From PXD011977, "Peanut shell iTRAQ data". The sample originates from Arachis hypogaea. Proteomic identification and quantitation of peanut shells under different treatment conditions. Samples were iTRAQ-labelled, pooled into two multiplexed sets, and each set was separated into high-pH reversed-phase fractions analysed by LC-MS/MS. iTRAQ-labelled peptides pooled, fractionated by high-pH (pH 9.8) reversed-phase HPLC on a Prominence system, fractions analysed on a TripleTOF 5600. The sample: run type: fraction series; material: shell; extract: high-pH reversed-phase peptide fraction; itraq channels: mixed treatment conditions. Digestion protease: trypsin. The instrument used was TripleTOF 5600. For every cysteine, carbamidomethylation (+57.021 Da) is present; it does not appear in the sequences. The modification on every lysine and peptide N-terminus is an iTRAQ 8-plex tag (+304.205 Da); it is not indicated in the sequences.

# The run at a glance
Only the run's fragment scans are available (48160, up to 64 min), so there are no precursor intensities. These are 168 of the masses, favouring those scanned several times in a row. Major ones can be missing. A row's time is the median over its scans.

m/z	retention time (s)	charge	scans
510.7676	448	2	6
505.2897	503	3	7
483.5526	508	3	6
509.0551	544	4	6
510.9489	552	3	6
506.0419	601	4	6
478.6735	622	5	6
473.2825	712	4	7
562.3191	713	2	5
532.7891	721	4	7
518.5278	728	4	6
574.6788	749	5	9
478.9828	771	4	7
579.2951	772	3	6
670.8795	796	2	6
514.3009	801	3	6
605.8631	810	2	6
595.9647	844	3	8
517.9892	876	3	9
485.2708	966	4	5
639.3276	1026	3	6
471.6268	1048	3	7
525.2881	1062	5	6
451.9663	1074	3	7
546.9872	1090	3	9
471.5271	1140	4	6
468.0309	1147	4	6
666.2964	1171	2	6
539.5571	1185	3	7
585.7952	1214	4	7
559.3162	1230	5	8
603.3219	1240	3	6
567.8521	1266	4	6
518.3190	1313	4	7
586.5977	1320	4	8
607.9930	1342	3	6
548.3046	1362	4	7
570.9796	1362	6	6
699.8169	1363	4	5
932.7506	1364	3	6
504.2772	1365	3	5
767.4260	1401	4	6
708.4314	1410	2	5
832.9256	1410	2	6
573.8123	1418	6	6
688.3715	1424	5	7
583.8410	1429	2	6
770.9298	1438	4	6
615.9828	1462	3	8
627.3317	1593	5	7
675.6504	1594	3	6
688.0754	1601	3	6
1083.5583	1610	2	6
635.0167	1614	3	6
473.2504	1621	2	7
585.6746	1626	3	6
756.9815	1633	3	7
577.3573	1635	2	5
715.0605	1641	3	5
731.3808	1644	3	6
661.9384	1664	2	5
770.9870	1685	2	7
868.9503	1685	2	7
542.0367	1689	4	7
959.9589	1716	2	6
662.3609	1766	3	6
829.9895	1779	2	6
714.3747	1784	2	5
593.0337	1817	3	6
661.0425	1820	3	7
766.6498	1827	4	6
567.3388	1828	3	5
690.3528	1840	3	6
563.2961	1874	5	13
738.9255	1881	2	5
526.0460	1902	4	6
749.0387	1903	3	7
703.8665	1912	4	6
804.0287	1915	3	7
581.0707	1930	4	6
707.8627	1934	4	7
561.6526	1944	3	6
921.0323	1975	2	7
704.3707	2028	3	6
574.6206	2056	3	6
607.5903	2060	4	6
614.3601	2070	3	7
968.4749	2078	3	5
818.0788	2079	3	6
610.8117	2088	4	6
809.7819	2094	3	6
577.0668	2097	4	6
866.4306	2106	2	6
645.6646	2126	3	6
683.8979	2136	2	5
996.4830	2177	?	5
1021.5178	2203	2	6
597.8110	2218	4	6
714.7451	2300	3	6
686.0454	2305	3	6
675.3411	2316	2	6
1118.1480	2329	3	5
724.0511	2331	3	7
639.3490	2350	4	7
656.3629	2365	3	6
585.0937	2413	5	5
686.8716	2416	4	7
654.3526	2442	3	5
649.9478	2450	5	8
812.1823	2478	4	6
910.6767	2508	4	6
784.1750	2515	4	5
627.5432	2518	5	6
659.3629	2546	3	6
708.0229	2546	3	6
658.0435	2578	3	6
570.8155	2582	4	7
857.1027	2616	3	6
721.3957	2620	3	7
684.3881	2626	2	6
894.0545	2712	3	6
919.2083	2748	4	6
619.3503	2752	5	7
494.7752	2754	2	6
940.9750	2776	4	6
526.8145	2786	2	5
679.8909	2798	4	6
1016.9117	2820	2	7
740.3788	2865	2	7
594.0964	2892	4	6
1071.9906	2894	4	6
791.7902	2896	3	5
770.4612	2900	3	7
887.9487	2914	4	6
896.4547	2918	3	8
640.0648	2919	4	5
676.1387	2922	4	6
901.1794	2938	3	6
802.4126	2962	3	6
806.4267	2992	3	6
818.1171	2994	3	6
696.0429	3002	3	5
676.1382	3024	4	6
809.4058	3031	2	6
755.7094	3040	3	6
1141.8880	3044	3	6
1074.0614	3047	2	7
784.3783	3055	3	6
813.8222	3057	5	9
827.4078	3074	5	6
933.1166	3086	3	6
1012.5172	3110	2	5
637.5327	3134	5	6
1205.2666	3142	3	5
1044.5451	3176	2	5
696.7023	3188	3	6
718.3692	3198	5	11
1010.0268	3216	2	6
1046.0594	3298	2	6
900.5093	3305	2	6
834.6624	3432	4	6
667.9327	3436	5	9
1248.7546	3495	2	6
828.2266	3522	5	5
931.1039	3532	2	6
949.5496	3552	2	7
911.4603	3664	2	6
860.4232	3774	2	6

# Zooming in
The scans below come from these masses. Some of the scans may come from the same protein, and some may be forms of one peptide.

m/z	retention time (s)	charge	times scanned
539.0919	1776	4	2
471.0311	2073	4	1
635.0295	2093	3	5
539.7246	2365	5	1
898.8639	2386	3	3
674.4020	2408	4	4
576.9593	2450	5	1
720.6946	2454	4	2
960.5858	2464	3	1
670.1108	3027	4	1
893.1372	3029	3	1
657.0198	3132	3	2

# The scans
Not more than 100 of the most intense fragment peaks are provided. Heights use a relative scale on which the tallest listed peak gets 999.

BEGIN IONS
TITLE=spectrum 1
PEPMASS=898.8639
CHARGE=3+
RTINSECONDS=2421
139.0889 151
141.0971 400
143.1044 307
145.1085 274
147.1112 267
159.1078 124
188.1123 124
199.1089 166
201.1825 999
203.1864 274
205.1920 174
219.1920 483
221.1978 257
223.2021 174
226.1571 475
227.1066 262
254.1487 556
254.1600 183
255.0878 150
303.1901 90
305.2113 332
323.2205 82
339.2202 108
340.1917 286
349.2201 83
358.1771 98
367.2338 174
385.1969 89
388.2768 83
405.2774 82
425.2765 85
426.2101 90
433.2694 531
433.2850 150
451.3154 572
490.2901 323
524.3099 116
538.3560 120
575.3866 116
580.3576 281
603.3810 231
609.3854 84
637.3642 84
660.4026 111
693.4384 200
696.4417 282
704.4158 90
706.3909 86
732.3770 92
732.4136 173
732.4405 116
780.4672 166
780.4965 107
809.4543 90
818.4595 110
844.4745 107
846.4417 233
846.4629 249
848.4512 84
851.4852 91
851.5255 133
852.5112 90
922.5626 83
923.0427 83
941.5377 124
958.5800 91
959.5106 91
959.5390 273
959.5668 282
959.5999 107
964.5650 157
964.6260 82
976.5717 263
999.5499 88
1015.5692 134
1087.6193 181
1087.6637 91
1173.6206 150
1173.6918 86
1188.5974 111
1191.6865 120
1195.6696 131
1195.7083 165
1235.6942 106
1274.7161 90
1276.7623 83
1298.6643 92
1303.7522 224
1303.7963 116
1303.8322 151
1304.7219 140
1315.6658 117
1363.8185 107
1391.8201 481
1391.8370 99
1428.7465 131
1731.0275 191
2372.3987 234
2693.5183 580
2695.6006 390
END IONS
Best match: QGLENLKPELLASIEK
Match confidence: 99%
Peak assignments:
226.1571  y1²⁺
305.2113  whole tag
405.2774  a1
433.2694  b1
451.3154  y1
490.2901  b2
575.3866  a3
580.3576  y2
603.3810  b3
693.4384  y3
704.4158  a4
732.4136  b4
780.4672  y4
809.4543  b9²⁺
818.4595  a5
846.4629  b5
851.5255  y5
922.5626  b11²⁺
941.5377  b6-H2O
959.5390  b6
1303.7963  y9
1391.8370  b7
1731.0275  b10

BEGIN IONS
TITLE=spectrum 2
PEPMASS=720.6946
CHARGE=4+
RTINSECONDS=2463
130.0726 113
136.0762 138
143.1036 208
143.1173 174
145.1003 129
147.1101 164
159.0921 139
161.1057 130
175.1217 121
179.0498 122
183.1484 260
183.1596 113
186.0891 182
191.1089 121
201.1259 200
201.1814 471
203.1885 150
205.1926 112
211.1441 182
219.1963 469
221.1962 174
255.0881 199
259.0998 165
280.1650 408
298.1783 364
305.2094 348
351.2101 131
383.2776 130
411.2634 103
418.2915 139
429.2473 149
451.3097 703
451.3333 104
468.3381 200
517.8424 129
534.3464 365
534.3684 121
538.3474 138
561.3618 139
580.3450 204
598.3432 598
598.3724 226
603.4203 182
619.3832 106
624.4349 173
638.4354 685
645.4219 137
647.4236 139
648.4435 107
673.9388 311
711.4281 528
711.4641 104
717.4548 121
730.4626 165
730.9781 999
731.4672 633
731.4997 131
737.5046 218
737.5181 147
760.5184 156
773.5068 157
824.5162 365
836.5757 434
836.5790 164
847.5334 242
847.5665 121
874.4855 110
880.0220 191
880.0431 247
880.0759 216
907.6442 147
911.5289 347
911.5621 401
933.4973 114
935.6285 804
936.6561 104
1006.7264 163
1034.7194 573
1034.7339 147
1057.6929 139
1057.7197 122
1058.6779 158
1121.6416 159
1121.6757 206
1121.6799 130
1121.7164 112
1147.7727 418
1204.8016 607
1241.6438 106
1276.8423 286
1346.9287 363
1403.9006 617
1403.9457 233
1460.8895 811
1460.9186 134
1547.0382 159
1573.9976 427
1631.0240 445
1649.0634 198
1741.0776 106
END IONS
Best match: KVVVLGAAGGIGQPLSLLM(+15.99)K
Match confidence: 99%
Peak assignments:
305.2094  whole tag
451.3097  y1
534.3464  y2-CH4SO
598.3432  y2
638.4354  b7²⁺
673.9388  b8²⁺
711.4281  y3
730.9781  b10²⁺
737.5181  b1
760.5184  y4-CH4SO
824.5162  y4
836.5790  b2
880.0431  b13²⁺
907.6442  a3
911.5621  y5
935.6285  b3
1034.7194  b4
1121.6799  y7
1147.7727  b5
1204.8016  b6
1403.9006  b9
1460.9186  b10
1573.9976  b11
1631.0240  b12
1741.0776  b13-H2O

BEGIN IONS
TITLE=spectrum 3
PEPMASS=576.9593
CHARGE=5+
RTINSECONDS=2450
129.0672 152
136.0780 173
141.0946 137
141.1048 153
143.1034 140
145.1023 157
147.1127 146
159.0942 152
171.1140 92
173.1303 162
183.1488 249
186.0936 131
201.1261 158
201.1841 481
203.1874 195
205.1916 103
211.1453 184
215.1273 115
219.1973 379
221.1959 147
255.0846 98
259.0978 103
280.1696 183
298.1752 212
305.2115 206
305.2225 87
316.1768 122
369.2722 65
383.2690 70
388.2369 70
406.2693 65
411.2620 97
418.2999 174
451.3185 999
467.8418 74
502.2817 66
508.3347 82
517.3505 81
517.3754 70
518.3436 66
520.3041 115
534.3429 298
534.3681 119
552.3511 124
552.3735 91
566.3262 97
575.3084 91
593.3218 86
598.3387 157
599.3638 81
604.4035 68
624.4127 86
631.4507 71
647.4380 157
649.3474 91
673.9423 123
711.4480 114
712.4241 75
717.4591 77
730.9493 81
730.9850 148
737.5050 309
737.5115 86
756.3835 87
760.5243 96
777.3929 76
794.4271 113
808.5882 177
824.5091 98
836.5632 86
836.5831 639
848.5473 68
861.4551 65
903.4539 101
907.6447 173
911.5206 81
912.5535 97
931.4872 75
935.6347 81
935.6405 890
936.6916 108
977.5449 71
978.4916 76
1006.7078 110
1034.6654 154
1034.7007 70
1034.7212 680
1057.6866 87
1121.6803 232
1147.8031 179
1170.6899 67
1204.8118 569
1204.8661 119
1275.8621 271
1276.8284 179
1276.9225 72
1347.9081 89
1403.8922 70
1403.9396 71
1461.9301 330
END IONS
Best match: KVVVLGAAGGIGQPLSLLM(+15.99)K selected as M+1
Match confidence: 98%
Peak assignments:
298.1752  int. PLS
305.2115  whole tag
411.2620  int. PLSL
451.3185  y1
552.3511  y7-H2O²⁺
647.4380  y3-CH4SO
673.9423  b8²⁺
711.4480  y3
730.9850  b10²⁺
737.5115  b1
760.5243  y4-CH4SO
808.5882  a2
824.5091  y4
836.5831  b2
907.6447  a3
935.6405  b3
1034.7212  b4
1057.6866  y7-CH4SO
1121.6803  y7
1147.8031  b5
1204.8118  b6
1275.8621  b7
1403.9396  b9

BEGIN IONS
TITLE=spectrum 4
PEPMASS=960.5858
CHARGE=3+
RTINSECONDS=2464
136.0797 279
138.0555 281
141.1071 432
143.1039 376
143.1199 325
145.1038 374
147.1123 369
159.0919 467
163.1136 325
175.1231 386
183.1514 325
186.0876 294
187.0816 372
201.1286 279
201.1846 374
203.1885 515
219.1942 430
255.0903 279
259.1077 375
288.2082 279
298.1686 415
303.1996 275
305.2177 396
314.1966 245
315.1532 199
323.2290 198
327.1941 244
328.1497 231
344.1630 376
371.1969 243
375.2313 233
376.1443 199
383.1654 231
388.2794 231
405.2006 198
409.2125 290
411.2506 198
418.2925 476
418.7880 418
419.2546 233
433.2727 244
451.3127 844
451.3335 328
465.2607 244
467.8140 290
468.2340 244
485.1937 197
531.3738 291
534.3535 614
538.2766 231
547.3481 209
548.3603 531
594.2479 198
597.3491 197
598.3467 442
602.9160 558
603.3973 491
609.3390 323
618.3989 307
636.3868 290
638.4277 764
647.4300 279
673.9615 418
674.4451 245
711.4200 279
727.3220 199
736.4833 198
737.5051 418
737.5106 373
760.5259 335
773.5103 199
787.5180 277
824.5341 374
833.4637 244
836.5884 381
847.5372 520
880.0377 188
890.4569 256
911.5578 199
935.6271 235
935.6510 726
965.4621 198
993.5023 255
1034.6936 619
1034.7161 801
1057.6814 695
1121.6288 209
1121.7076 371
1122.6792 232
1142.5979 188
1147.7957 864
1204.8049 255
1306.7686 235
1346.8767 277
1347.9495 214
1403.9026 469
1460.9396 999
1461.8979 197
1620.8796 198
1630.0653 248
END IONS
The same neutral mass as scan 2, at another charge and at about the same time. Recurring here: that scan's b6, b7²⁺, b9, b10, y1, y2, y4 and y5.
Best match: KVVVLGAAGGIGQPLSLLM(+15.99)K
Match confidence: 99%
Peak assignments:
186.0876  int. AGG
418.7880  b2²⁺
451.3127  y1
534.3535  y2-CH4SO
598.3467  y2
602.9160  b6²⁺
638.4277  b7²⁺
673.9615  b8²⁺
737.5106  b1
760.5259  y4-CH4SO
787.5180  b11²⁺
824.5341  y4
836.5884  b2
911.5578  y5
935.6510  b3
1034.7161  b4
1121.7076  y7
1147.7957  b5
1204.8049  b6
1306.7686  y9
1346.8767  b8
1403.9026  b9
1460.9396  b10

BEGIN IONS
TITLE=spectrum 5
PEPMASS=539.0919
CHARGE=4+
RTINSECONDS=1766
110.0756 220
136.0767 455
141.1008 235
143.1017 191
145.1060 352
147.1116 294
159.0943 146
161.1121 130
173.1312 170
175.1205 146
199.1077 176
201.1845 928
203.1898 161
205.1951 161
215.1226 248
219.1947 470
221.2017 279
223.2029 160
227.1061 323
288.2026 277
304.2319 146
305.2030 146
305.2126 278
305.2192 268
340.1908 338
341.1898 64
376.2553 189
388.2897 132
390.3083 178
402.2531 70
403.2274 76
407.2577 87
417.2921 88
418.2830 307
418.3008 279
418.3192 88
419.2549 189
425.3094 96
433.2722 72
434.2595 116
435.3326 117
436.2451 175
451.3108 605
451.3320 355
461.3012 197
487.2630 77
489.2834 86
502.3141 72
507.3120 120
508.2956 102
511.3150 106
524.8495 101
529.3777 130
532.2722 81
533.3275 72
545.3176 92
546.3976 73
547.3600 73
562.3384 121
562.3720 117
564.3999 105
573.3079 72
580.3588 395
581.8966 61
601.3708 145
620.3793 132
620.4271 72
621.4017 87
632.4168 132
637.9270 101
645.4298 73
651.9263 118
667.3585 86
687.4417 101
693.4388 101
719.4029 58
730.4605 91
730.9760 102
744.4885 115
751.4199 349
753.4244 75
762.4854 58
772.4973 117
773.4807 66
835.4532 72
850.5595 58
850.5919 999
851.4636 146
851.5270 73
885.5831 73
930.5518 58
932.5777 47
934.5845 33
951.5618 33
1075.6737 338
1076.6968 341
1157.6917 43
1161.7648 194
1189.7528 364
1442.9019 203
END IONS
Compared with scan 1, this peptide measures about 541.23 Da lighter. Recurring here: scan 1's y1, y2, y3 and y5. Shifted by that mass: scan 1's b6 to 418.3008 (b1 here), b7 to 850.5919 (b2 here).
Best match: LKPELLASIEK
Match confidence: 99%
Peak assignments:
305.2126  whole tag
390.3083  a1
417.2921  b2-NH3²⁺
418.3008  b1
451.3108  y1
562.3384  y2-H2O
580.3588  y2
651.9263  b6²⁺
687.4417  b7²⁺
693.4388  y3
730.9760  b8²⁺
850.5919  b2
851.5270  y5
1076.6968  b4
1189.7528  b5
1442.9019  b8-H2O

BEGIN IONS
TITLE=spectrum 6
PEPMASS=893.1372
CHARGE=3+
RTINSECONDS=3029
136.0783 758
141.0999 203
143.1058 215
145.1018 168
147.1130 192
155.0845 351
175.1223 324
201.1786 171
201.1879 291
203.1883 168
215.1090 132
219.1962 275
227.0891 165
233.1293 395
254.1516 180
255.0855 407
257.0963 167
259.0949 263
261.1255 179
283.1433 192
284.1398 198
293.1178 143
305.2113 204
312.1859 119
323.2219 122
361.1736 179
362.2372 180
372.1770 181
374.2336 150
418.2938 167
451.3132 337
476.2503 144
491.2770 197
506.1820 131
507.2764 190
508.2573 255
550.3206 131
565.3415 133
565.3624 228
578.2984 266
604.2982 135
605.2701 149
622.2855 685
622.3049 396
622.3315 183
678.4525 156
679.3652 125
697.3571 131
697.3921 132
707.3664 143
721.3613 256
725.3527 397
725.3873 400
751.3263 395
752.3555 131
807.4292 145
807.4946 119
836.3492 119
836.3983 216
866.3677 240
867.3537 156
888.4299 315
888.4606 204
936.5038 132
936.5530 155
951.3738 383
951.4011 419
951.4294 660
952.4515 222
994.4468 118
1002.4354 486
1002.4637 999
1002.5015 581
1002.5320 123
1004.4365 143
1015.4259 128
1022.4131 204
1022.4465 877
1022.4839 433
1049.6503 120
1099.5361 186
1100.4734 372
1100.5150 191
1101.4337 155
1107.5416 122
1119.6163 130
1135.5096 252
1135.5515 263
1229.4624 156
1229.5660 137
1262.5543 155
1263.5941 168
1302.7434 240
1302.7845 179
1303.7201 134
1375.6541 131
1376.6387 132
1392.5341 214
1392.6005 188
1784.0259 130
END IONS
Best match: GESFYNPYIPGVLEELNK
Match confidence: 99%
Peak assignments:
136.0783  imm(Y)
305.2113  whole tag
362.2372  b1
451.3132  y1
491.2770  b2
550.3206  a3
565.3624  y2
578.2984  b3
678.4525  y3
707.3664  b4-H2O
725.3873  b4
807.4946  y4
888.4299  b5
1002.5015  b6
1099.5361  b7
1302.7434  y9

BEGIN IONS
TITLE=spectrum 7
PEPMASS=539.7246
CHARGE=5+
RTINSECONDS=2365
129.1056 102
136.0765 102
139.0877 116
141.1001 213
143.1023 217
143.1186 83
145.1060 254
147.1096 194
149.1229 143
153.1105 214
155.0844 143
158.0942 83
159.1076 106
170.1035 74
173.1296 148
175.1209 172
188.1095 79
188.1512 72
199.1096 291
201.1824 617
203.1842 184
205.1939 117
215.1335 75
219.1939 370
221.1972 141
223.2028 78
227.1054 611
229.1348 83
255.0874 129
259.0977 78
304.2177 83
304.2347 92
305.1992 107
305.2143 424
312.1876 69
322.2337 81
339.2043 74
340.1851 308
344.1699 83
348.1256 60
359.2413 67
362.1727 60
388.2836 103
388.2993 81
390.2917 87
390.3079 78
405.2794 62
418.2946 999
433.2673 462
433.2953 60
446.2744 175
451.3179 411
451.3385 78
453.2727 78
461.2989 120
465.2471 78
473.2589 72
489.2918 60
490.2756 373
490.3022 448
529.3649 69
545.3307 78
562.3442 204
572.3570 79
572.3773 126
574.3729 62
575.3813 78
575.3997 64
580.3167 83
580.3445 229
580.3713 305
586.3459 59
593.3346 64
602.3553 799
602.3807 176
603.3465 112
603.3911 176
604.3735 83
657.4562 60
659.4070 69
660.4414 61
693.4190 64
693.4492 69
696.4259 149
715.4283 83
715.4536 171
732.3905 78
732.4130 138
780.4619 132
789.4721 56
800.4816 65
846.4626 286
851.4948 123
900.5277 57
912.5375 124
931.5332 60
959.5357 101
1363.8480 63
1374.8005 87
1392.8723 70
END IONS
The same neutral mass as scan 1, at another charge. Shared peaks include that scan's b2, b4, b5, b6, y1, y2, y3 and y4.
Best match: QGLENLKPELLASIEK
Match confidence: 99%
Peak assignments:
305.2143  whole tag
340.1851  int. PEL
405.2794  a1
433.2673  b1
451.3179  y1
453.2727  y15⁵⁺
473.2589  b2-NH3
490.3022  b2
562.3442  y2-H2O
575.3813  a3
580.3713  y2
586.3459  b3-NH3
659.4070  int. KPE
693.4492  y3
696.4259  b7²⁺
732.4130  b4
780.4619  y4
789.4721  int. ENLK
800.4816  b9-H2O²⁺
846.4626  b5
959.5357  b6
1374.8005  b7-NH3

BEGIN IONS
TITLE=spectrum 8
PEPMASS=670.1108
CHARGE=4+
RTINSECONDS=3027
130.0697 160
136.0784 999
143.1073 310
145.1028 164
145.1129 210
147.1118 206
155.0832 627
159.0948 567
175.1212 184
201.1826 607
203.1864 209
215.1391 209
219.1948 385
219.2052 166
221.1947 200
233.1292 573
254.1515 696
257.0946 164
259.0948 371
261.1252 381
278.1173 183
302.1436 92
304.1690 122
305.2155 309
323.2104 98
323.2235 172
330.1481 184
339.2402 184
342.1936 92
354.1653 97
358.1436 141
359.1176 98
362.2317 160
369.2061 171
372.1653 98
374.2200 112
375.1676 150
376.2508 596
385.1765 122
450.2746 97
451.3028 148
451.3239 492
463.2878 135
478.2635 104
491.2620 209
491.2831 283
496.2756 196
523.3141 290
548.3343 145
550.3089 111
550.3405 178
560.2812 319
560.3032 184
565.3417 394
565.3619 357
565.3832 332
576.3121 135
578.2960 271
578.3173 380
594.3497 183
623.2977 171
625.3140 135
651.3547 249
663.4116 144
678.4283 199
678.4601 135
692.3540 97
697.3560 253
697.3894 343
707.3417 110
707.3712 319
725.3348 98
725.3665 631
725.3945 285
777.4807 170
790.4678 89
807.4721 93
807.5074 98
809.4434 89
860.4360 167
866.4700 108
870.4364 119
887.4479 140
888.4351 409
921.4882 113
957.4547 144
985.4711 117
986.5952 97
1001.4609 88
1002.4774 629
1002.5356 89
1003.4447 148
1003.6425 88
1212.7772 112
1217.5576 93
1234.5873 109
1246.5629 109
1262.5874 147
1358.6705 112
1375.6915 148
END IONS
The same neutral mass as scan 6, at another charge and at about the same time. The peaks in common include that scan's b1, b2, b5, y1 and y2.
Best match: GESFYNPYIPGVLEELNK
Match confidence: 99%
Peak assignments:
136.0784  imm(Y)
362.2317  b1
451.3239  y1
463.2878  a2
491.2831  b2
496.2756  int. PGVLE
548.3343  y2-NH3
550.3089  a3
560.3032  b3-H2O
565.3619  y2
578.3173  b3
594.3497  y8-H2O²⁺
625.3140  int. PGVLEE
678.4283  y3
707.3712  b4-H2O
725.3665  b4
790.4678  y4-NH3
807.4721  y4
860.4360  a5
870.4364  b5-H2O
888.4351  b5
985.4711  b6-NH3
1002.4774  b6
1262.5874  b8
1358.6705  b9-NH3
1375.6915  b9

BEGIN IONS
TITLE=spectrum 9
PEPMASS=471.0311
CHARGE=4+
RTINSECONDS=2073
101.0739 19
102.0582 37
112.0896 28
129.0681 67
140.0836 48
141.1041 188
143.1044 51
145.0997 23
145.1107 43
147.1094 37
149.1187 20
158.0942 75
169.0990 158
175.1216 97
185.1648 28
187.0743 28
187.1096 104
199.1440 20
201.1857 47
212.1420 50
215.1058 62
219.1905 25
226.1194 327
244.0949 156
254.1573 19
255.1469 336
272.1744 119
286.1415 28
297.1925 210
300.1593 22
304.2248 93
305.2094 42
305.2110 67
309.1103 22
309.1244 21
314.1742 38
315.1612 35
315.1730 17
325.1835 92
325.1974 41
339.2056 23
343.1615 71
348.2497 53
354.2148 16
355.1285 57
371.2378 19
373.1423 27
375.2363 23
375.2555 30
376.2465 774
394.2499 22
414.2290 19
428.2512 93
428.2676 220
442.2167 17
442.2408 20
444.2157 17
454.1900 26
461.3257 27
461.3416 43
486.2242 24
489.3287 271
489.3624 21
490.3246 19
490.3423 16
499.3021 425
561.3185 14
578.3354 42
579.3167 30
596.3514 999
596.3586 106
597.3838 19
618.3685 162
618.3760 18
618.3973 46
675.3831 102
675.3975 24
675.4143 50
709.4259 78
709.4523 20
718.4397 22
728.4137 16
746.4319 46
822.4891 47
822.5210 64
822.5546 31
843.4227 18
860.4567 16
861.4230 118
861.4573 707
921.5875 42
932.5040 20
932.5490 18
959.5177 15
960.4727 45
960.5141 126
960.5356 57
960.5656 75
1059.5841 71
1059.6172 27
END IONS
Best match: ALEGADVVIIPAGVPR
Match confidence: 99%
Peak assignments:
158.0942  y1-NH3
169.0990  int. PA
175.1216  y1
199.1440  int. VV
226.1194  int. PAG
244.0949  int. GAD
255.1469  y2-NH3
272.1744  y2
286.1415  int. ADV
305.2110  whole tag
343.1615  int. GADV
348.2497  a1
354.2148  y3-NH3
371.2378  y3
376.2465  b1
428.2676  y4
461.3416  a2
489.3287  b2
499.3021  y5
579.3167  y6-NH3
596.3514  y6
618.3760  b3
675.3975  b4
709.4259  y7
718.4397  a5
728.4137  b5-H2O
746.4319  b5
822.5210  y8
861.4573  b6
921.5875  y9
960.5356  b7
1059.5841  b8

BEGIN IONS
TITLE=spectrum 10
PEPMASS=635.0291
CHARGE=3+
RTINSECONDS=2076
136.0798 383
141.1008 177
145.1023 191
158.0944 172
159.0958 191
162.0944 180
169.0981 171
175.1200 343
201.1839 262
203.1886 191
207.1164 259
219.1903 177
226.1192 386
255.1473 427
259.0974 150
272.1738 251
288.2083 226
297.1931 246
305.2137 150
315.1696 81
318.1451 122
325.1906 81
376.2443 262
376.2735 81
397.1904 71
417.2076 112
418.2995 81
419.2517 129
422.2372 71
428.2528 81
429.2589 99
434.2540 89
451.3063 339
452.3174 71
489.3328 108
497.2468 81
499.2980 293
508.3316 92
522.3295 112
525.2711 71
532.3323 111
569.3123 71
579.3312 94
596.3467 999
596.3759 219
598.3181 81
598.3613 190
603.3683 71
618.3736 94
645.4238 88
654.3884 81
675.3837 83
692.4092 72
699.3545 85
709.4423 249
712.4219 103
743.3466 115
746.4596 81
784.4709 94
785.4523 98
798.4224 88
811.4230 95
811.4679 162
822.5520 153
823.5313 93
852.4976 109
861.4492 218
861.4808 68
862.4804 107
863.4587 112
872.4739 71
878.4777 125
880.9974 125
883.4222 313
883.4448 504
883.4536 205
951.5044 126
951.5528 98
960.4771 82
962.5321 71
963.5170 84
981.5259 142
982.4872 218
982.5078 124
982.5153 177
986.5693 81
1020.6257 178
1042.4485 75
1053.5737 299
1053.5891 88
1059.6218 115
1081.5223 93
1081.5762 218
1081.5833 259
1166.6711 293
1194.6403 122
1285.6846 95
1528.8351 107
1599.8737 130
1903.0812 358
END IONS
Relative to scan 9, the neutral mass is about 21.97 Da heavier. Recurring here: that scan's b1, b2, b3, y1, y2, y5, y6 and y7. Shifted by that mass: scan 9's b6 to 883.4448, b7 to 982.5153.
Best match: ALEGADVVIIPAGVPR and a sodium ion in place of a proton (+21.982 Da), position not fixed by the fragments
Match confidence: 90%
Peak assignments:
158.0944  y1-NH3
175.1200  y1
226.1192  int. PAG
255.1473  y2-NH3
272.1738  y2
305.2137  whole tag
376.2443  b1
422.2372  int. PAGVP
489.3328  b2
499.2980  y5
579.3312  y11²⁺
596.3467  y6
618.3736  b3
692.4092  y7-NH3
709.4423  y7
883.4448  b6
982.5153  b7
1053.5891  a8
1081.5833  b8
1903.0812  p

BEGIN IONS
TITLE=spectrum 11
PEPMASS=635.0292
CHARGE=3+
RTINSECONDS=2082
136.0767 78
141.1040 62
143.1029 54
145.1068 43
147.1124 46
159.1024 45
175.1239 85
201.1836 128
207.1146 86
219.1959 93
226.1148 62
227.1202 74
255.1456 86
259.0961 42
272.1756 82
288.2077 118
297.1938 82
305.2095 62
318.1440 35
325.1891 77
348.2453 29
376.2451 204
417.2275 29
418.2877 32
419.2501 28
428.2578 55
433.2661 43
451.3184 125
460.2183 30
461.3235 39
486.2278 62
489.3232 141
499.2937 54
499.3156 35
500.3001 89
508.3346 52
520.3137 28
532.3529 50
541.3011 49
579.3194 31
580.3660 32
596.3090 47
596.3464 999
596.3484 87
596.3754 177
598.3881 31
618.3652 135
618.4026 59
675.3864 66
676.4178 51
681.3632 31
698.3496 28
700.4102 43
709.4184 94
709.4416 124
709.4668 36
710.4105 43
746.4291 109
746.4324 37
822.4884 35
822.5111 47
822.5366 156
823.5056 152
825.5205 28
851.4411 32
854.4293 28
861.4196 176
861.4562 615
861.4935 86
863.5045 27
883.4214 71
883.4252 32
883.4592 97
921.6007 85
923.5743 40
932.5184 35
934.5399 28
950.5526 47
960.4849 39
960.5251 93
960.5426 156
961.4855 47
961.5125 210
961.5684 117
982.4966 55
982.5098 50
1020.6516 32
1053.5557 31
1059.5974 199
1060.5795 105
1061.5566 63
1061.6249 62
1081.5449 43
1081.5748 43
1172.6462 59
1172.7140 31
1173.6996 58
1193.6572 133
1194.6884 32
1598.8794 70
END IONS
Same precursor as scan 10 and at about the same time. The peaks in common include scan 10's b3, b6, b7, b8, y2, y5, y6 and y7.
Best match: ALEGADVVIIPAGVPR with a sodium ion in place of a proton (+21.982 Da) (unlocalised)
Match confidence: 90%
Peak assignments:
255.1456  y2-NH3
272.1756  y2
305.2095  whole tag
376.2451  b1
428.2578  y4
499.2937  y5
579.3194  y6-NH3
596.3484  y6
618.3652  b3
675.3864  b4
709.4416  y7
746.4324  b5
822.5111  y8
883.4592  b6
921.6007  y9
982.5098  b7
1020.6516  y10
1081.5748  b8
1194.6884  b9

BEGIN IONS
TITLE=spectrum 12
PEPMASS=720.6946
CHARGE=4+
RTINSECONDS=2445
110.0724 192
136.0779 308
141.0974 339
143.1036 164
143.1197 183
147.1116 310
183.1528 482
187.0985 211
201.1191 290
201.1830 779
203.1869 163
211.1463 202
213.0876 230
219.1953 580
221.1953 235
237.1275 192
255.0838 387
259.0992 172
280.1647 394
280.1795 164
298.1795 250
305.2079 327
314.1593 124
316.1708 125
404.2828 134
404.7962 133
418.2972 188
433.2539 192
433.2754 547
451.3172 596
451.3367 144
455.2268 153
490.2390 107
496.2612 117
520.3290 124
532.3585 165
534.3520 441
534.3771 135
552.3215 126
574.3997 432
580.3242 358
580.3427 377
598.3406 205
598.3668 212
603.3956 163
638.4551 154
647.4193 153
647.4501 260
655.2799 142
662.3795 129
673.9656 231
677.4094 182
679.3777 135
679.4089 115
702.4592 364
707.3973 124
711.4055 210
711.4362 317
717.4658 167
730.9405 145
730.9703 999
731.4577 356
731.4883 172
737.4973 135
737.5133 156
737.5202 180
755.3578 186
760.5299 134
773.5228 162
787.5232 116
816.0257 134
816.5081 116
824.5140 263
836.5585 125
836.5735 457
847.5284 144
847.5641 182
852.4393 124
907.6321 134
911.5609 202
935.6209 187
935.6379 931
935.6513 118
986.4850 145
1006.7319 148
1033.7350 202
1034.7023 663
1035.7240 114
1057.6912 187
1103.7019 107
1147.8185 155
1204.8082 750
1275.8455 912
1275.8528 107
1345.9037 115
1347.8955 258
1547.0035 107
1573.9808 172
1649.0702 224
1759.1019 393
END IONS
The same precursor as scan 2 and at about the same time. Recurring here: that scan's b2, b4, b6, b10²⁺, y1, y3, y4 and y5.
Best match: KVVVLGAAGGIGQPLSLLM(+15.99)K
Match confidence: 99%
Peak assignments:
451.3172  y1
534.3520  y2-CH4SO
574.3997  b5²⁺
580.3427  y2-H2O
673.9656  b8²⁺
702.4592  b9²⁺
711.4362  y3
730.9703  b10²⁺
737.5133  b1
787.5232  b11²⁺
816.0257  b12²⁺
824.5140  y4
836.5735  b2
911.5609  y5
935.6513  b3
1034.7023  b4
1057.6912  y7-CH4SO
1103.7019  y7-H2O
1147.8185  b5
1204.8082  b6
1275.8528  b7
1759.1019  b13

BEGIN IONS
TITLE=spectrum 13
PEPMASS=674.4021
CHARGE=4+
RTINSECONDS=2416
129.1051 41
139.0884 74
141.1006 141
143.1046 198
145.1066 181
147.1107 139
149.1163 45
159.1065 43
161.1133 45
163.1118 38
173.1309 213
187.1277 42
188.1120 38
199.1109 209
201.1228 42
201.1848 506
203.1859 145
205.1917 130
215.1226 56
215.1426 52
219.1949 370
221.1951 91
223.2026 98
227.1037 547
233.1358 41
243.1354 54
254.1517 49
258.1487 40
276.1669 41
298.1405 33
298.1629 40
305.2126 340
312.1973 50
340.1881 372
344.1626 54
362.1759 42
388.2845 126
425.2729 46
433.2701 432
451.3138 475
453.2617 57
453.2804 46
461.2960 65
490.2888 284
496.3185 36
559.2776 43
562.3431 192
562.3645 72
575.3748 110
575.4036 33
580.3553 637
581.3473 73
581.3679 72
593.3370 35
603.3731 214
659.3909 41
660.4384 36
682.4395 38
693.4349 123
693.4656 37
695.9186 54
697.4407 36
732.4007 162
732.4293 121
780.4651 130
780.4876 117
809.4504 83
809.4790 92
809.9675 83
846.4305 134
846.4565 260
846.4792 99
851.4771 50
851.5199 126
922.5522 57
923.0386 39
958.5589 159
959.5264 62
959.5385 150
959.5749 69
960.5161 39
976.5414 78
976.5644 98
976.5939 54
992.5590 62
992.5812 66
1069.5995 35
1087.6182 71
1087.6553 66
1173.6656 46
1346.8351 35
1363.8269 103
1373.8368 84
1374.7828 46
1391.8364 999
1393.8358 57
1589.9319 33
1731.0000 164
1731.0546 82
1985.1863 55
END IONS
The same neutral mass as scan 7, in a different charge state. The peaks in common include scan 7's b1, b5, b6, y1, y3 and y4.
Best match: QGLENLKPELLASIEK
Match confidence: 99%
Peak assignments:
305.2126  whole tag
433.2701  b1
451.3138  y1
490.2888  b2
562.3431  y2-H2O
575.3748  a3
580.3553  y2
603.3731  b3
693.4349  y3
780.4651  y4
809.4790  b9²⁺
846.4565  b5
851.5199  y5
922.5522  b11²⁺
959.5385  b6
992.5812  b13-H2O²⁺
1373.8368  b7-H2O
1391.8364  b7
1731.0000  b10

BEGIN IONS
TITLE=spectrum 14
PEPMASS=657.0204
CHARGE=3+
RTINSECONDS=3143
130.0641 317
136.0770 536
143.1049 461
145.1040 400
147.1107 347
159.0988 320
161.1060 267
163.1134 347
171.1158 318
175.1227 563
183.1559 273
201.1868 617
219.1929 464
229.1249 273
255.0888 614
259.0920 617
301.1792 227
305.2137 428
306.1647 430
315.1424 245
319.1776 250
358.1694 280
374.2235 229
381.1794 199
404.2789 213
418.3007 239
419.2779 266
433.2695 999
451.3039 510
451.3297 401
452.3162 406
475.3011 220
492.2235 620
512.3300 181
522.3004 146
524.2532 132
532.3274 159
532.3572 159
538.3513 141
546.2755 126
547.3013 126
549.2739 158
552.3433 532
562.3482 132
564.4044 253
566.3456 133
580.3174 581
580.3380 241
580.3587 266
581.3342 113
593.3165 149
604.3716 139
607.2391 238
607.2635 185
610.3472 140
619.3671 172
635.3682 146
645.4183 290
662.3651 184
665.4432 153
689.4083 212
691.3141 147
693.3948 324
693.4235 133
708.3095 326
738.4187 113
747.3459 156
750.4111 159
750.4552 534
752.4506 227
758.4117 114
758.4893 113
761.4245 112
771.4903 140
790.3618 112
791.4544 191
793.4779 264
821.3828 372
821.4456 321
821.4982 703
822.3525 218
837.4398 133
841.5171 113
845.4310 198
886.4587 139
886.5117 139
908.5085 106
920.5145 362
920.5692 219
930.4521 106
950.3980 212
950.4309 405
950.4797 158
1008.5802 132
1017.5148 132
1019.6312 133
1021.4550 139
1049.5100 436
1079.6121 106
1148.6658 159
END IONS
Best match: QFIGAVVELTDGEMR
Match confidence: 90%
Peak assignments:
175.1227  y1
305.2137  whole tag
306.1647  y2
433.2695  b1
492.2235  y4
552.3433  a2
580.3380  b2
607.2391  y5
665.4432  a3
693.4235  b3
708.3095  y6
750.4552  b4
821.3828  y7
821.4982  b5
920.5692  b6
950.4309  y8
1019.6312  b7
1049.5100  y9
1148.6658  b8

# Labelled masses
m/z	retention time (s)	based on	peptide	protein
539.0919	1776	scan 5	LKPELLASIEK	Malate dehydrogenase (A0A445A3S6)
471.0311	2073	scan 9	ALEGADVVIIPAGVPR	Malate dehydrogenase (A0A445A3S6)
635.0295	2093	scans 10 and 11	ALEGADVVIIPAGVPR plus a sodium ion in place of a proton (+21.982 Da), site not determined	Malate dehydrogenase (A0A445A3S6)
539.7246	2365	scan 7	QGLENLKPELLASIEK	Malate dehydrogenase (A0A445A3S6)
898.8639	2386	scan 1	QGLENLKPELLASIEK	Malate dehydrogenase (A0A445A3S6)
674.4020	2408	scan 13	QGLENLKPELLASIEK	Malate dehydrogenase (A0A445A3S6)
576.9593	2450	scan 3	KVVVLGAAGGIGQPLSLLM(+15.99)K selected as M+1	Malate dehydrogenase (A0A445A3S6)
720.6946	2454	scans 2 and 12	KVVVLGAAGGIGQPLSLLM(+15.99)K	Malate dehydrogenase (A0A445A3S6)
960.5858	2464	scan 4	KVVVLGAAGGIGQPLSLLM(+15.99)K	Malate dehydrogenase (A0A445A3S6)
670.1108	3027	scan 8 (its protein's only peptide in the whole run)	GESFYNPYIPGVLEELNK	arginine--tRNA ligase (A0A444YC37) (rests on one peptide)
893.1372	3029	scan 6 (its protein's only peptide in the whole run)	GESFYNPYIPGVLEELNK	arginine--tRNA ligase (A0A444YC37) (rests on one peptide)
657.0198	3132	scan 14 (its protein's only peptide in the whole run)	QFIGAVVELTDGEMR	RNA helicase (A0A444X7M2) (rests on one peptide)

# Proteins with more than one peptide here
- Scans 1, 2, 3, 4, 5, 7, 9, 10, 11, 12 and 13: 4 peptides of Malate dehydrogenase (Ahy_B03g066347, A0A445A3S6). These scans cover residues 35-54, 98-113 and 323-338 of its 345 residues.